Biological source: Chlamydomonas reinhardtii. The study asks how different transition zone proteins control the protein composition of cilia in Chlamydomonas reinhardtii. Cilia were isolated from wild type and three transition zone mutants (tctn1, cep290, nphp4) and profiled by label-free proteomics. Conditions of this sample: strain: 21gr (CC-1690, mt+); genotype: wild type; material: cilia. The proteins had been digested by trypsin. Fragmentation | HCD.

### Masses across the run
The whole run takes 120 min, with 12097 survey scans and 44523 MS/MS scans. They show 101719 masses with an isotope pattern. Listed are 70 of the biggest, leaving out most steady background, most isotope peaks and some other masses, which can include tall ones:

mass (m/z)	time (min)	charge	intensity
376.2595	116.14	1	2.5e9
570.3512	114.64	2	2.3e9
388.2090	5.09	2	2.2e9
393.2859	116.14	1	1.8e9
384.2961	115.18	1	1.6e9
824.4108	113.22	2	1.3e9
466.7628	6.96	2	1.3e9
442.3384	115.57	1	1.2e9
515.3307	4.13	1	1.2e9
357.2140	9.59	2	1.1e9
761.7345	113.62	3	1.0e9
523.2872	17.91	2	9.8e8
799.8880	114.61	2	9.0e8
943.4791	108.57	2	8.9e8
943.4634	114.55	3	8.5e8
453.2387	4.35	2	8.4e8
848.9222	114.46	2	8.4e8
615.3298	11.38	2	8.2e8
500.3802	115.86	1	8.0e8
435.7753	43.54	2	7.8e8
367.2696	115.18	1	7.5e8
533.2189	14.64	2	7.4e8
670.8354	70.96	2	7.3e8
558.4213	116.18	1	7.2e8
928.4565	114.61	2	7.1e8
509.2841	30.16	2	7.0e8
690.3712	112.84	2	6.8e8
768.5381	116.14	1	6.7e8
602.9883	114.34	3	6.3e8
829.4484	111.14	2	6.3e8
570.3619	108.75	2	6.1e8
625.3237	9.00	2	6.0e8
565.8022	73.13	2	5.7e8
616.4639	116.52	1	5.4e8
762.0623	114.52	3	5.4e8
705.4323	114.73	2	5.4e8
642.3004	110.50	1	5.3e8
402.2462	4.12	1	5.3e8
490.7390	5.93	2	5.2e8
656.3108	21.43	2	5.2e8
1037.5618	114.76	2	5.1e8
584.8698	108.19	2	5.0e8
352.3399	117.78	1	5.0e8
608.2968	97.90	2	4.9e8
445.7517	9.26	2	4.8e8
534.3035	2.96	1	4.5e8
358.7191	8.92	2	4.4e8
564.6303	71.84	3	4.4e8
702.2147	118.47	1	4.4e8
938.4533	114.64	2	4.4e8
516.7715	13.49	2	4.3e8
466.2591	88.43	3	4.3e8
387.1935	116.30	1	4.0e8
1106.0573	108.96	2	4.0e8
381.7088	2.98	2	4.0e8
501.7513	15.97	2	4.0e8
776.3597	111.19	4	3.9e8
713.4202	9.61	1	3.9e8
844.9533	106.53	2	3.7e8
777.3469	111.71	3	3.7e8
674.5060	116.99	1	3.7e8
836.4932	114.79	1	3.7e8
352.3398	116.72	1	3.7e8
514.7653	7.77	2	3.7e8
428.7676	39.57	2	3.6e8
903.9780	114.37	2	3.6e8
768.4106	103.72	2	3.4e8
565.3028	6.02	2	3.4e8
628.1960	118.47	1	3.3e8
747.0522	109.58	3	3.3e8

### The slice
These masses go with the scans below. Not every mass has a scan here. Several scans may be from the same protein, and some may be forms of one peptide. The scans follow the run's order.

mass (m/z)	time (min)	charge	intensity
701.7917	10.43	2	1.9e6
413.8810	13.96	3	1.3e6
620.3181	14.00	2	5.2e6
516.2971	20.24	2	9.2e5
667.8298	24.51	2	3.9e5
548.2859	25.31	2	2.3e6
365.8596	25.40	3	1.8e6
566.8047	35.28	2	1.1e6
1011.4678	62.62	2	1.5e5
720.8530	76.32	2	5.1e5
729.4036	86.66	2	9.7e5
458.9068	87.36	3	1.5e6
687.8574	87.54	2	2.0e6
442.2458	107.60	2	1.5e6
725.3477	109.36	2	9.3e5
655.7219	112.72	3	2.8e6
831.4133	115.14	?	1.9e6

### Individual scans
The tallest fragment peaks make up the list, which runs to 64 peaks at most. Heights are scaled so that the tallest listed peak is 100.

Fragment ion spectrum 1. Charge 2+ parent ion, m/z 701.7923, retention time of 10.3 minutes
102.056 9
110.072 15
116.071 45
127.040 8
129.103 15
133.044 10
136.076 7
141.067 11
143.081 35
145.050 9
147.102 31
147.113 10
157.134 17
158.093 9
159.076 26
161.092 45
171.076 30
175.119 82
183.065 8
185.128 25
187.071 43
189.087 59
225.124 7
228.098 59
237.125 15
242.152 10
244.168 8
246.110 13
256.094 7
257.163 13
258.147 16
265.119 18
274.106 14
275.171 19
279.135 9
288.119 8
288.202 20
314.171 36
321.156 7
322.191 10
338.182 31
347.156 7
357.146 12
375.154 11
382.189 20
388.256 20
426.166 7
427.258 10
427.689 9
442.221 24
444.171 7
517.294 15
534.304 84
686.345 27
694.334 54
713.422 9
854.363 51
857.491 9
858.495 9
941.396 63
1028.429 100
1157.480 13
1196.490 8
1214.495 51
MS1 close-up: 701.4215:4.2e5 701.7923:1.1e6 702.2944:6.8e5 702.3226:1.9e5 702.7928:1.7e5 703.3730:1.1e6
Ranking: {"STGESSC(cam)C(cam)PVYR": "99%"}
Source protein: Pherophorin domain-containing protein (CHLRE_11g468800v5, A0A2K3D874)
Peak identities:
102.056,imm E
133.044,imm C(cam)
136.076,imm Y
141.067,internal-TG-H2O
158.093,y(1)-NH3
159.076,internal-TG
161.092,a(2)
171.076,b(2)-H2O
175.119,y(1)
187.071,internal-GE
189.087,b(2)
228.098,b(3)-H2O
246.110,b(3)
256.094,internal-GES-H2O
274.106,internal-GES
288.119,internal-TGE
321.156,y(2)-NH3
338.182,y(2)
347.156,a(4)
375.154,b(4)
427.689,y(6)(2+)
444.171,b(5)-H2O
534.304,y(4)
694.334,y(5)
854.363,y(6)
941.396,y(7)
1028.429,y(8)
1157.480,y(9)
1196.490,y(10)-H2O
1214.495,y(10)

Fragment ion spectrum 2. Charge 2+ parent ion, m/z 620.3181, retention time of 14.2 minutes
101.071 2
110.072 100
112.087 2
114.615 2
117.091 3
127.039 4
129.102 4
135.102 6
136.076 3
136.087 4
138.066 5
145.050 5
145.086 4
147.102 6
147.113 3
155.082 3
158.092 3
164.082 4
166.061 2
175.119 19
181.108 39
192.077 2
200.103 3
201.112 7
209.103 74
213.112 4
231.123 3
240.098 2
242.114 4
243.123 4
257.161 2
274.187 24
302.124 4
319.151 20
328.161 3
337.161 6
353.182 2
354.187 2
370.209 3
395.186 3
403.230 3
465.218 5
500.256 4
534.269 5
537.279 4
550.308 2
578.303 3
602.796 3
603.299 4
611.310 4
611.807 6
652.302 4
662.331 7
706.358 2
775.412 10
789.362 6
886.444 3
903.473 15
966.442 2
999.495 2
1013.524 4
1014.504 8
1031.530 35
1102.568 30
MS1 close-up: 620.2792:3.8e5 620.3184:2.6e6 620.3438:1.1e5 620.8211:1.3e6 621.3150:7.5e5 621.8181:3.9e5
Ranking: {"HAQQLQMEVR": "99%"}
Source protein: Uncharacterized protein (CHLRE_10g424000v5, A0A2K3D9D7)
Peak identities:
101.071,imm Q
110.072,imm H
112.087,imm R-NH3
158.092,y(1)-NH3
175.119,y(1)
181.108,a(2)
200.103,internal-AQ
209.103,b(2)
257.161,y(2)-NH3
274.187,y(2)
319.151,b(3)-H2O
328.161,internal-AQQ
337.161,b(3)
370.209,internal-QQL
403.230,y(3)
465.218,b(4)
534.269,y(4)
550.308,a(5)
578.303,b(5)
611.310,parent-H2O(2+)
611.807,parent-NH3(2+)
662.331,y(5)
706.358,b(6)
775.412,y(6)
886.444,y(7)-NH3
903.473,y(7)
966.442,b(8)
1013.524,y(8)-H2O
1014.504,y(8)-NH3
1031.530,y(8)
1102.568,y(9)

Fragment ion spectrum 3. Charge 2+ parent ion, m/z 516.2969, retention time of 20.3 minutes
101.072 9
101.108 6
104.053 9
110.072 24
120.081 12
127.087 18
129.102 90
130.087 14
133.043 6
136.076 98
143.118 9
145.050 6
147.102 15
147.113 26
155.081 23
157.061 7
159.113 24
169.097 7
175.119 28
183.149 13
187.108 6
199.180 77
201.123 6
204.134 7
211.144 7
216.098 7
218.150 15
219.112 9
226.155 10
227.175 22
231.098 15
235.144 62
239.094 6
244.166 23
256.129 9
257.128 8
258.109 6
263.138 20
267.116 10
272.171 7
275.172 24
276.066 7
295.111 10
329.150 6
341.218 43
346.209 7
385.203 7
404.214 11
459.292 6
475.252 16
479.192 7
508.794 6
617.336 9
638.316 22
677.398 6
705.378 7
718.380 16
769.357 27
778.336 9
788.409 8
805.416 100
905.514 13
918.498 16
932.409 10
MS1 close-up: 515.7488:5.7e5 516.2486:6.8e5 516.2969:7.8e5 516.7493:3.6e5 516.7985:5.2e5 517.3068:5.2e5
Ranking: {"ILSTTNINR": "90%"}
Source protein: Uncharacterized protein (CHLRE_17g714400v5, A0A2K3CPV3)
Peak identities:
175.119,y(1)
199.180,a(2)
227.175,b(2)
617.336,y(5)
718.380,y(6)
805.416,y(7)
918.498,y(8)
Probable co-eluting peptide: VYMYAEGAK (2+), giving y(1) 147.113, y(2) 218.150, b(2) 263.138, y(3) 275.172, y(4) 404.214, y(5) 475.252, y(6) 638.316, y(7) 769.357

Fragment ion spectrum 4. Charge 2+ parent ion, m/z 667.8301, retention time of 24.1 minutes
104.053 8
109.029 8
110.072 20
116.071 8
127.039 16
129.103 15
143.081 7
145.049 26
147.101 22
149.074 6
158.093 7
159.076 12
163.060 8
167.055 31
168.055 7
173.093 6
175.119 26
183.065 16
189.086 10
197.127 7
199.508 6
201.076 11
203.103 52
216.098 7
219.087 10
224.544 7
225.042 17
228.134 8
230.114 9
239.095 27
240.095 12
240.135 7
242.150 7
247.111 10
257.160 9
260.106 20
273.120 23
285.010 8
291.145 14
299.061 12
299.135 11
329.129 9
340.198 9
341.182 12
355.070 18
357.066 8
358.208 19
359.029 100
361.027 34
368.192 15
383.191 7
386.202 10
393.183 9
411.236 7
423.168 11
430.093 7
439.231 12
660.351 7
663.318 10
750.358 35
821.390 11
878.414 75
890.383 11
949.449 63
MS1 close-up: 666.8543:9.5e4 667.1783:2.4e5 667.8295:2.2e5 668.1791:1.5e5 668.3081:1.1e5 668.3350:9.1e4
Ranking: {"TGGGLAGASAAQSMR": "99%"}
Source protein: Uncharacterized protein (CHLRE_01g004200v5, A0A2K3E4Z5)
Peak identities:
104.053,imm M
158.093,y(1)-NH3
159.076,b(2)
175.119,y(1)
216.098,b(3)
228.134,internal-GGL
230.114,internal-ASA
242.150,internal-GLA
273.120,b(4)
358.208,a(5)
368.192,b(5)-H2O
386.202,b(5)
439.231,b(6)-H2O
663.318,y(6)
750.358,y(7)
821.390,y(8)
878.414,y(9)
949.449,y(10)

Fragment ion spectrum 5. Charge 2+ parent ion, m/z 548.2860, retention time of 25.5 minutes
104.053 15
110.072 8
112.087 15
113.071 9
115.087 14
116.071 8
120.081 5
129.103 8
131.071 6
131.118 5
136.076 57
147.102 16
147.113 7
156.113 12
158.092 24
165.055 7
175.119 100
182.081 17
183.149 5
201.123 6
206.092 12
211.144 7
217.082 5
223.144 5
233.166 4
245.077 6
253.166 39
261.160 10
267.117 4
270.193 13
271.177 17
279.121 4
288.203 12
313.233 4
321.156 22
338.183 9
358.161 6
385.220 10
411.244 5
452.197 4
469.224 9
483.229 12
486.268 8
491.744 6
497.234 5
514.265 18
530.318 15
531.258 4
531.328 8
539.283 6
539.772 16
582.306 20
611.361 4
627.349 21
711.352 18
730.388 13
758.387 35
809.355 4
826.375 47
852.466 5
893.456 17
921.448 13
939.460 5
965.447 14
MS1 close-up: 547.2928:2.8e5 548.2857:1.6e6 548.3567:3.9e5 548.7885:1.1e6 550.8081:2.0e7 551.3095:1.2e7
Ranking: {"LRDELMYR": "99%"}
Source protein: Uncharacterized protein (CHLRE_10g424000v5, A0A2K3D9D7)
Peak identities:
104.053,imm M
112.087,imm R-NH3
136.076,imm Y
158.092,y(1)-NH3
175.119,y(1)
217.082,internal-DE-CO
245.077,internal-DE
253.166,b(2)-NH3
270.193,b(2)
321.156,y(2)-NH3
338.183,y(2)
358.161,internal-DEL
385.220,b(3)
452.197,y(3)-NH3
469.224,y(3)
483.229,y(7)-NH3(2+)
486.268,a(4)
491.744,y(7)(2+)
497.234,b(4)-NH3
514.265,b(4)
539.283,parent-H2O(2+)
539.772,parent-NH3(2+)
582.306,y(4)
627.349,b(5)
711.352,y(5)
730.388,a(6)
758.387,b(6)
809.355,y(6)-NH3
826.375,y(6)
893.456,a(7)
921.448,b(7)
965.447,y(7)-NH3

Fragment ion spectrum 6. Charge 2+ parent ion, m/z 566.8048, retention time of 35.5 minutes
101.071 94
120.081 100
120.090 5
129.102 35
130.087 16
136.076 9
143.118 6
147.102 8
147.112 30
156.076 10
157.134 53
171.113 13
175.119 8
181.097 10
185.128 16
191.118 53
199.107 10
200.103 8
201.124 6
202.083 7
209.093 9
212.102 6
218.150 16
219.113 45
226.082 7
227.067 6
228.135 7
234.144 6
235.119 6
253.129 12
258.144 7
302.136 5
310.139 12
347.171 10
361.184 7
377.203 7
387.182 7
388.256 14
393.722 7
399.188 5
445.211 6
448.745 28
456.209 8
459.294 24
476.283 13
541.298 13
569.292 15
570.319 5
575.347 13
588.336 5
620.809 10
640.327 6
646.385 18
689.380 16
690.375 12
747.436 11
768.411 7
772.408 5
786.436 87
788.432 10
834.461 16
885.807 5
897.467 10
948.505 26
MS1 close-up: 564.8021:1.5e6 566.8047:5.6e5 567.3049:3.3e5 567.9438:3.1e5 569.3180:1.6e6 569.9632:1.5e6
Ranking: {"FAQPTEAGLAK": "99%"}
Source protein: Uncharacterized protein (CHLRE_10g424000v5, A0A2K3D9D7)
Peak identities:
101.071,imm Q
120.081,imm F
129.102,y(1)-H2O
130.087,y(1)-NH3
143.118,internal-GL-CO
147.112,y(1)
157.134,internal-LA-CO
171.113,internal-GL
181.097,internal-PT-H2O
185.128,internal-LA
191.118,a(2)
199.107,internal-PT
200.103,internal-AQ
201.124,y(2)-NH3
218.150,y(2)
219.113,b(2)
302.136,internal-TEA
347.171,b(3)
388.256,y(4)
393.722,y(8)(2+)
399.188,internal-PTEA
448.745,y(9)-H2O(2+)
456.209,internal-QPTE
459.294,y(5)
569.292,internal-PTEAGL
570.319,y(6)-H2O
588.336,y(6)
689.380,y(7)
786.436,y(8)
897.467,y(9)-NH3

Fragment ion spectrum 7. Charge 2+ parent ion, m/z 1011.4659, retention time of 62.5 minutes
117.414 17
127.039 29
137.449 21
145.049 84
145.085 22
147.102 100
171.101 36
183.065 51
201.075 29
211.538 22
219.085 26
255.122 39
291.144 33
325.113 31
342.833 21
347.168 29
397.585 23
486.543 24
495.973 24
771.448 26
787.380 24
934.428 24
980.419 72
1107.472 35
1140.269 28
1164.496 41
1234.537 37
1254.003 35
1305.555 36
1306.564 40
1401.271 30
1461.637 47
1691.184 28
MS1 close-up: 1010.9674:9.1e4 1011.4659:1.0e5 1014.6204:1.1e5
Ranking: {"ASSSGAVGVAAGPAATMDEESR isolated at M+1": "55%"}
Source protein: Uncharacterized protein (CHLRE_01g004200v5, A0A2K3E4Z5), if the peptide is right
Peak identities:
787.380,b(10)
1234.537,y(12)
1305.555,y(13)
1306.564,y(13) isotope
1461.637,y(15)

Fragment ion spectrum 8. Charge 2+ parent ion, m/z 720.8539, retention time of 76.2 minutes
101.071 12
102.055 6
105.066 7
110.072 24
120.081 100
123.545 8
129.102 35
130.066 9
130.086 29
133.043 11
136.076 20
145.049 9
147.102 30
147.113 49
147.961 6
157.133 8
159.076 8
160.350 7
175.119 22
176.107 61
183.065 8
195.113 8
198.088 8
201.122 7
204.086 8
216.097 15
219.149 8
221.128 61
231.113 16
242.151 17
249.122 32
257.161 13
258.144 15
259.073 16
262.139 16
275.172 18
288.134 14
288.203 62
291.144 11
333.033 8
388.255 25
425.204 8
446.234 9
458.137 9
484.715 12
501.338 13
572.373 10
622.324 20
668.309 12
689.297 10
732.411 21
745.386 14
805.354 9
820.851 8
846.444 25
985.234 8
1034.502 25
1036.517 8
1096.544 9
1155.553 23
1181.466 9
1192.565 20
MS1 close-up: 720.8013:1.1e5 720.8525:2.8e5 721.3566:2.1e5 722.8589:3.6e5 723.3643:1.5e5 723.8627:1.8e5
Ranking: {"FTGTGMNC(cam)ALLQK": "99%"}
Source protein: Pherophorin domain-containing protein (CHLRE_11g468800v5, A0A2K3D874)
Peak identities:
101.071,imm Q
120.081,imm F
129.102,y(1)-H2O
130.086,y(1)-NH3
133.043,imm C(cam)
147.113,y(1)
159.076,internal-TG
198.088,internal-GTG-H2O
216.097,internal-GTG
221.128,a(2)
231.113,b(2)-H2O
242.151,internal-LQ
249.122,b(2)
257.161,y(2)-H2O
258.144,y(2)-NH3
275.172,y(2)
288.134,b(3)-H2O
388.255,y(3)
501.338,y(4)
572.373,y(5)
732.411,y(6)
846.444,y(7)
1034.502,y(9)
1192.565,y(11)

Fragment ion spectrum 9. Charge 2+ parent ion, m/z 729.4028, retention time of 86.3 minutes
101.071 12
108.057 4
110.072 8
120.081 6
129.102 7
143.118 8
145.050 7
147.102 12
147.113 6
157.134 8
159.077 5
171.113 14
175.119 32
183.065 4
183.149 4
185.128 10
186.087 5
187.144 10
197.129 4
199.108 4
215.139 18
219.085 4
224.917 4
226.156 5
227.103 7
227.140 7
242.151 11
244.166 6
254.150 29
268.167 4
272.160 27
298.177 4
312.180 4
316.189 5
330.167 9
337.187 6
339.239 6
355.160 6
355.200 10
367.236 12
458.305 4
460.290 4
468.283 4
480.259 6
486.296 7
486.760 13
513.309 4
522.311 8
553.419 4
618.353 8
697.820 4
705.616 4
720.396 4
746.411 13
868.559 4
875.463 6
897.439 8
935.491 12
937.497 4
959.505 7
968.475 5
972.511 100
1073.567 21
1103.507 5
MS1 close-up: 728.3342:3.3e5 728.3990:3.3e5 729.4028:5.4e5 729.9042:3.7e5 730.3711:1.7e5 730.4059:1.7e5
Ranking: {"GLTLTPEQSAALTR": "99%"}
Source protein: Uncharacterized protein (CHLRE_17g714400v5, A0A2K3CPV3)
Peak identities:
101.071,imm Q
143.118,a(2)
157.134,internal-AL-CO
159.077,internal-SA
171.113,b(2)
175.119,y(1)
185.128,internal-AL
187.144,internal-LT-CO
197.129,internal-LT-H2O
199.108,internal-TP
215.139,internal-LT
227.103,internal-PE
244.166,a(3)
254.150,b(3)-H2O
272.160,b(3)
298.177,internal-TLT-H2O
316.189,internal-TLT
355.160,internal-PEQ
367.236,b(4)-H2O
460.290,y(4)
468.283,b(5)-H2O
486.296,b(5)
486.760,y(9)(2+)
513.309,y(5)-H2O
618.353,y(6)
720.396,parent-H2O(2+)
746.411,y(7)
875.463,y(8)
972.511,y(9)
1073.567,y(10)

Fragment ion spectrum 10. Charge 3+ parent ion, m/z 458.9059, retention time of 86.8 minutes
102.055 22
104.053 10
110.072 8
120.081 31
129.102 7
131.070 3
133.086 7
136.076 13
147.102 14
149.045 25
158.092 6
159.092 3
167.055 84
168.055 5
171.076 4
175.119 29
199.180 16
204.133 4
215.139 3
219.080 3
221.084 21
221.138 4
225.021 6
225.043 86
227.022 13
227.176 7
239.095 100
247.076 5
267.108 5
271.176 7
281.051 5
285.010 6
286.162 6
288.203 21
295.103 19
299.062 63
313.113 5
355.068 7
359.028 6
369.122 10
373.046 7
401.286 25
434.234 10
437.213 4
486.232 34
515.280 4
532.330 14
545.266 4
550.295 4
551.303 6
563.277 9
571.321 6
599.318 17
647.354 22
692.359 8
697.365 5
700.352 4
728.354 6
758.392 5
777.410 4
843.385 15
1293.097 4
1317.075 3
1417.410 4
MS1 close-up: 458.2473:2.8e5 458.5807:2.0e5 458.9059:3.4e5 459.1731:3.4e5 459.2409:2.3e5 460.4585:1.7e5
Ranking: {"AREELEDMILR": "99%"}
Source protein: Uncharacterized protein (CHLRE_10g424000v5, A0A2K3D9D7)
Peak identities:
102.055,imm E
104.053,imm M
158.092,y(1)-NH3
175.119,y(1)
271.176,y(2)-NH3
288.203,y(2)
401.286,y(3)
486.232,b(4)
532.330,y(4)
571.321,a(5)
599.318,b(5)
647.354,y(5)
728.354,b(6)
758.392,y(6)-H2O
843.385,b(7)
Probable co-eluting peptide: EHGLIFLETSAR (3+), giving b(2) 267.108, y(4) 434.234, b(4) 437.213, b(5) 550.295, y(5) 563.277, b(6) 697.365

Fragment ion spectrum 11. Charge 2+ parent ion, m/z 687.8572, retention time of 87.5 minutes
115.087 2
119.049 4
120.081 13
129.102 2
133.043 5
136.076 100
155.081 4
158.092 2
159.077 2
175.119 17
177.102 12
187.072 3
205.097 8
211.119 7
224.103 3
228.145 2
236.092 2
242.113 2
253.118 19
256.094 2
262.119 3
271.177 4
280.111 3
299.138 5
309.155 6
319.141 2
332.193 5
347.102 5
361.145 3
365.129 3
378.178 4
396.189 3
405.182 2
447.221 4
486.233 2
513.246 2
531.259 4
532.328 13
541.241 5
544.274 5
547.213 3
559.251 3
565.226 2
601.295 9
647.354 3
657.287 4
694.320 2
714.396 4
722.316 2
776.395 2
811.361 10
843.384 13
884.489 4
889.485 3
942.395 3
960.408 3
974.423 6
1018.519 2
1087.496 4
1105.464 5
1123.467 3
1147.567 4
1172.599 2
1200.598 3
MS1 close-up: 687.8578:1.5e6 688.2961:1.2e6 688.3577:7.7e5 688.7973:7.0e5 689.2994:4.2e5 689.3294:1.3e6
Same neutral mass as scan 10, in a different charge state. Recurring here: scan 10's b(4), b(7), y(1), y(4) and y(5).
Ranking: {"AREELEDMILR": "99%"}
Source protein: Uncharacterized protein (CHLRE_10g424000v5, A0A2K3D9D7)
Peak identities:
158.092,y(1)-NH3
175.119,y(1)
211.119,b(2)-NH3
228.145,b(2)
271.177,y(2)-NH3
486.233,b(4)
532.328,y(4)
647.354,y(5)
776.395,y(6)
843.384,b(7)
889.485,y(7)
974.423,b(8)
1018.519,y(8)
1087.496,b(9)
1147.567,y(9)
1172.599,a(10)
1200.598,b(10)
Probable co-eluting peptide: GFGSDTPGPGSYYA (2+), giving b(2) 205.097, y(2) 253.118, b(3) 262.119, b(6) 565.226, y(6) 657.287, y(8) 811.361, b(11) 960.408, b(12) 1123.467

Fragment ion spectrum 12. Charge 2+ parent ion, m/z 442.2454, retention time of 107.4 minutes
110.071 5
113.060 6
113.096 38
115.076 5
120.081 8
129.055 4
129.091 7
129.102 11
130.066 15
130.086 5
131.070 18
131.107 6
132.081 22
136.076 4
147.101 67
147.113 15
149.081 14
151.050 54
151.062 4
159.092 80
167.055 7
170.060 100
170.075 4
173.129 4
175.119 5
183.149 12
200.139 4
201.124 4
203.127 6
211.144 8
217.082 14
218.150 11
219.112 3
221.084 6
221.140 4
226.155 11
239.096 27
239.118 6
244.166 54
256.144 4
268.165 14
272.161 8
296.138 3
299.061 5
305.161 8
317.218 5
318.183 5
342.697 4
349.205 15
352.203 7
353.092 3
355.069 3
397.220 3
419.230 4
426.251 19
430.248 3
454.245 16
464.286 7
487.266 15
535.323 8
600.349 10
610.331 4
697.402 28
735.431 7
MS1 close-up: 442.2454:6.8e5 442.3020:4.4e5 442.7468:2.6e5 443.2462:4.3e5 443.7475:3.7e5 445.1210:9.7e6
Ranking: {"WPLGWPK": "99%"}
Source protein: Glutamine synthetase cytosolic isozyme (GLN1, Q42688)
Peak identities:
129.102,y(1)-H2O
130.086,y(1)-NH3
147.113,y(1)
159.092,imm W
226.155,y(2)-H2O
244.166,y(2)
256.144,a(2)
268.165,internal-PLG
349.205,y(6)(2+)
397.220,b(3)
426.251,a(4)
430.248,y(3)
454.245,b(4)
487.266,y(4)
600.349,y(5)
697.402,y(6)

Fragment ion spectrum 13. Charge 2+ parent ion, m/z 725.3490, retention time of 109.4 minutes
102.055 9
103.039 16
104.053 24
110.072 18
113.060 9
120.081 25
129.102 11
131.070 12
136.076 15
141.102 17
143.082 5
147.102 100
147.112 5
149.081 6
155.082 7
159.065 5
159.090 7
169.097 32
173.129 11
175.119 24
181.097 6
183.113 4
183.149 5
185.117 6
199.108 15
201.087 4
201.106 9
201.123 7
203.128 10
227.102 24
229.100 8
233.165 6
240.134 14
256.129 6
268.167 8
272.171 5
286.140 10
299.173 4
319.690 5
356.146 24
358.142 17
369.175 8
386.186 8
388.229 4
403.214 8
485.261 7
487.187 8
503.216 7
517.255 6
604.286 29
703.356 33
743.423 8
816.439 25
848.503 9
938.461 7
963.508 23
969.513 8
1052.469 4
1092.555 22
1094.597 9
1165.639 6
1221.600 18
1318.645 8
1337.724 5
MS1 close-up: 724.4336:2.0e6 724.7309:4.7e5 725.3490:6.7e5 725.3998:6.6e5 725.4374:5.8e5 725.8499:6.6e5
Ranking: {"MPEEFLVSNPMR": "99%"}
Source protein: Uncharacterized protein (CHLRE_17g714400v5, A0A2K3CPV3)
Peak identities:
102.055,imm E
104.053,imm M
120.081,imm F
175.119,y(1)
201.106,a(2)
229.100,b(2)
356.146,internal-PEE
358.142,b(3)
386.186,y(3)-NH3
403.214,y(3)
487.187,b(4)
503.216,internal-PEEF
517.255,y(4)
604.286,y(5)
703.356,y(6)
816.439,y(7)
963.508,y(8)
1092.555,y(9)
1221.600,y(10)
1318.645,y(11)

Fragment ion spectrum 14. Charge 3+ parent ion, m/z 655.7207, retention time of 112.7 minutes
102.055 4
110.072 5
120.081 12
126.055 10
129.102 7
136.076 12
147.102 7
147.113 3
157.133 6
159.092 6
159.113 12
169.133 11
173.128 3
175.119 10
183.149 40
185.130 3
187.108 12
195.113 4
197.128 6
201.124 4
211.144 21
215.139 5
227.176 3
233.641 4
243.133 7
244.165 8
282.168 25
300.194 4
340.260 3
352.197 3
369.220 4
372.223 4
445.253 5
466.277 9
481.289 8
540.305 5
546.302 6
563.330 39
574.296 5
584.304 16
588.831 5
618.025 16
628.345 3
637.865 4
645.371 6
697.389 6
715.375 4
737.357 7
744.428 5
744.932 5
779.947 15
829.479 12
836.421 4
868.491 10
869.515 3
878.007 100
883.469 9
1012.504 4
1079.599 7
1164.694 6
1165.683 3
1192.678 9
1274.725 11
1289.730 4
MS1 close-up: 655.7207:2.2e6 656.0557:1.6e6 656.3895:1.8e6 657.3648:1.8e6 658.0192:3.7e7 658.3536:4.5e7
Ranking: {"LPPVAGRPPLFSGIPPPPR": "99%"}
Source protein: Uncharacterized protein (CHLRE_10g424000v5, A0A2K3D9D7)
Peak identities:
120.081,imm F
169.133,internal-PV-CO
175.119,y(1)
183.149,a(2)
195.113,internal-PP
197.128,internal-PV
211.144,b(2)
233.641,y(4)(2+)
282.168,y(5)(2+)
352.197,y(3)-NH3
369.220,y(3)
466.277,y(4)
481.289,internal-PVAGR
546.302,y(5)-NH3
563.330,y(5)
618.025,y(18)(3+)
637.865,y(12)(2+)
645.371,b(13)(2+)
744.428,y(14)(2+)
744.932,y(14)(2+) isotope
779.947,y(15)(2+)
829.479,y(16)(2+)
878.007,y(17)(2+)
1274.725,y(12)
1289.730,b(13)

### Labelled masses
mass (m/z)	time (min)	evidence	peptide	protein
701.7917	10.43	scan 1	STGESSC(cam)C(cam)PVYR	Pherophorin domain-containing protein (A0A2K3D874)
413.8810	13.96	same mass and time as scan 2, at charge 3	HAQQLQMEVR	Uncharacterized protein (A0A2K3D9D7)
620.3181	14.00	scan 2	HAQQLQMEVR	Uncharacterized protein (A0A2K3D9D7)
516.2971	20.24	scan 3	ILSTTNINR	Uncharacterized protein (A0A2K3CPV3)
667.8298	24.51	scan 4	TGGGLAGASAAQSMR	Uncharacterized protein (A0A2K3E4Z5)
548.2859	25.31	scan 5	LRDELMYR	Uncharacterized protein (A0A2K3D9D7)
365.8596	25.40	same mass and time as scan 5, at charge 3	LRDELMYR	Uncharacterized protein (A0A2K3D9D7)
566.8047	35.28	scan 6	FAQPTEAGLAK	Uncharacterized protein (A0A2K3D9D7)
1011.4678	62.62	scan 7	ASSSGAVGVAAGPAATMDEESR isolated at M+1 (uncertain)	Uncharacterized protein (A0A2K3E4Z5), if the peptide is right
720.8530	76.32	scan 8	FTGTGMNC(cam)ALLQK	Pherophorin domain-containing protein (A0A2K3D874)
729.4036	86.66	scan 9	GLTLTPEQSAALTR	Uncharacterized protein (A0A2K3CPV3)
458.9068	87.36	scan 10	AREELEDMILR	Uncharacterized protein (A0A2K3D9D7)
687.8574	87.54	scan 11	AREELEDMILR	Uncharacterized protein (A0A2K3D9D7)
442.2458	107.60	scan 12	WPLGWPK	GLN1
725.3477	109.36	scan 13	MPEEFLVSNPMR	Uncharacterized protein (A0A2K3CPV3)
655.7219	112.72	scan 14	LPPVAGRPPLFSGIPPPPR	Uncharacterized protein (A0A2K3D9D7)
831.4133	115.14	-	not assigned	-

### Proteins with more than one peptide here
- Scans 1 and 8: 2 peptides of Pherophorin domain-containing protein (CHLRE_11g468800v5, A0A2K3D874). These scans cover residues 197-208 and 228-240 of its 469 residues.
- Scans 2, 5, 6, 10, 11 and 14: 5 peptides of Uncharacterized protein (CHLRE_10g424000v5, A0A2K3D9D7). These scans cover residues 395-415, 537-544, 679-697 and 799-809 of its 858 residues.
- Scans 3, 9 and 13: 3 peptides of Uncharacterized protein (CHLRE_17g714400v5, A0A2K3CPV3). These scans cover residues 550-563, 570-578 and 628-639 of its 672 residues.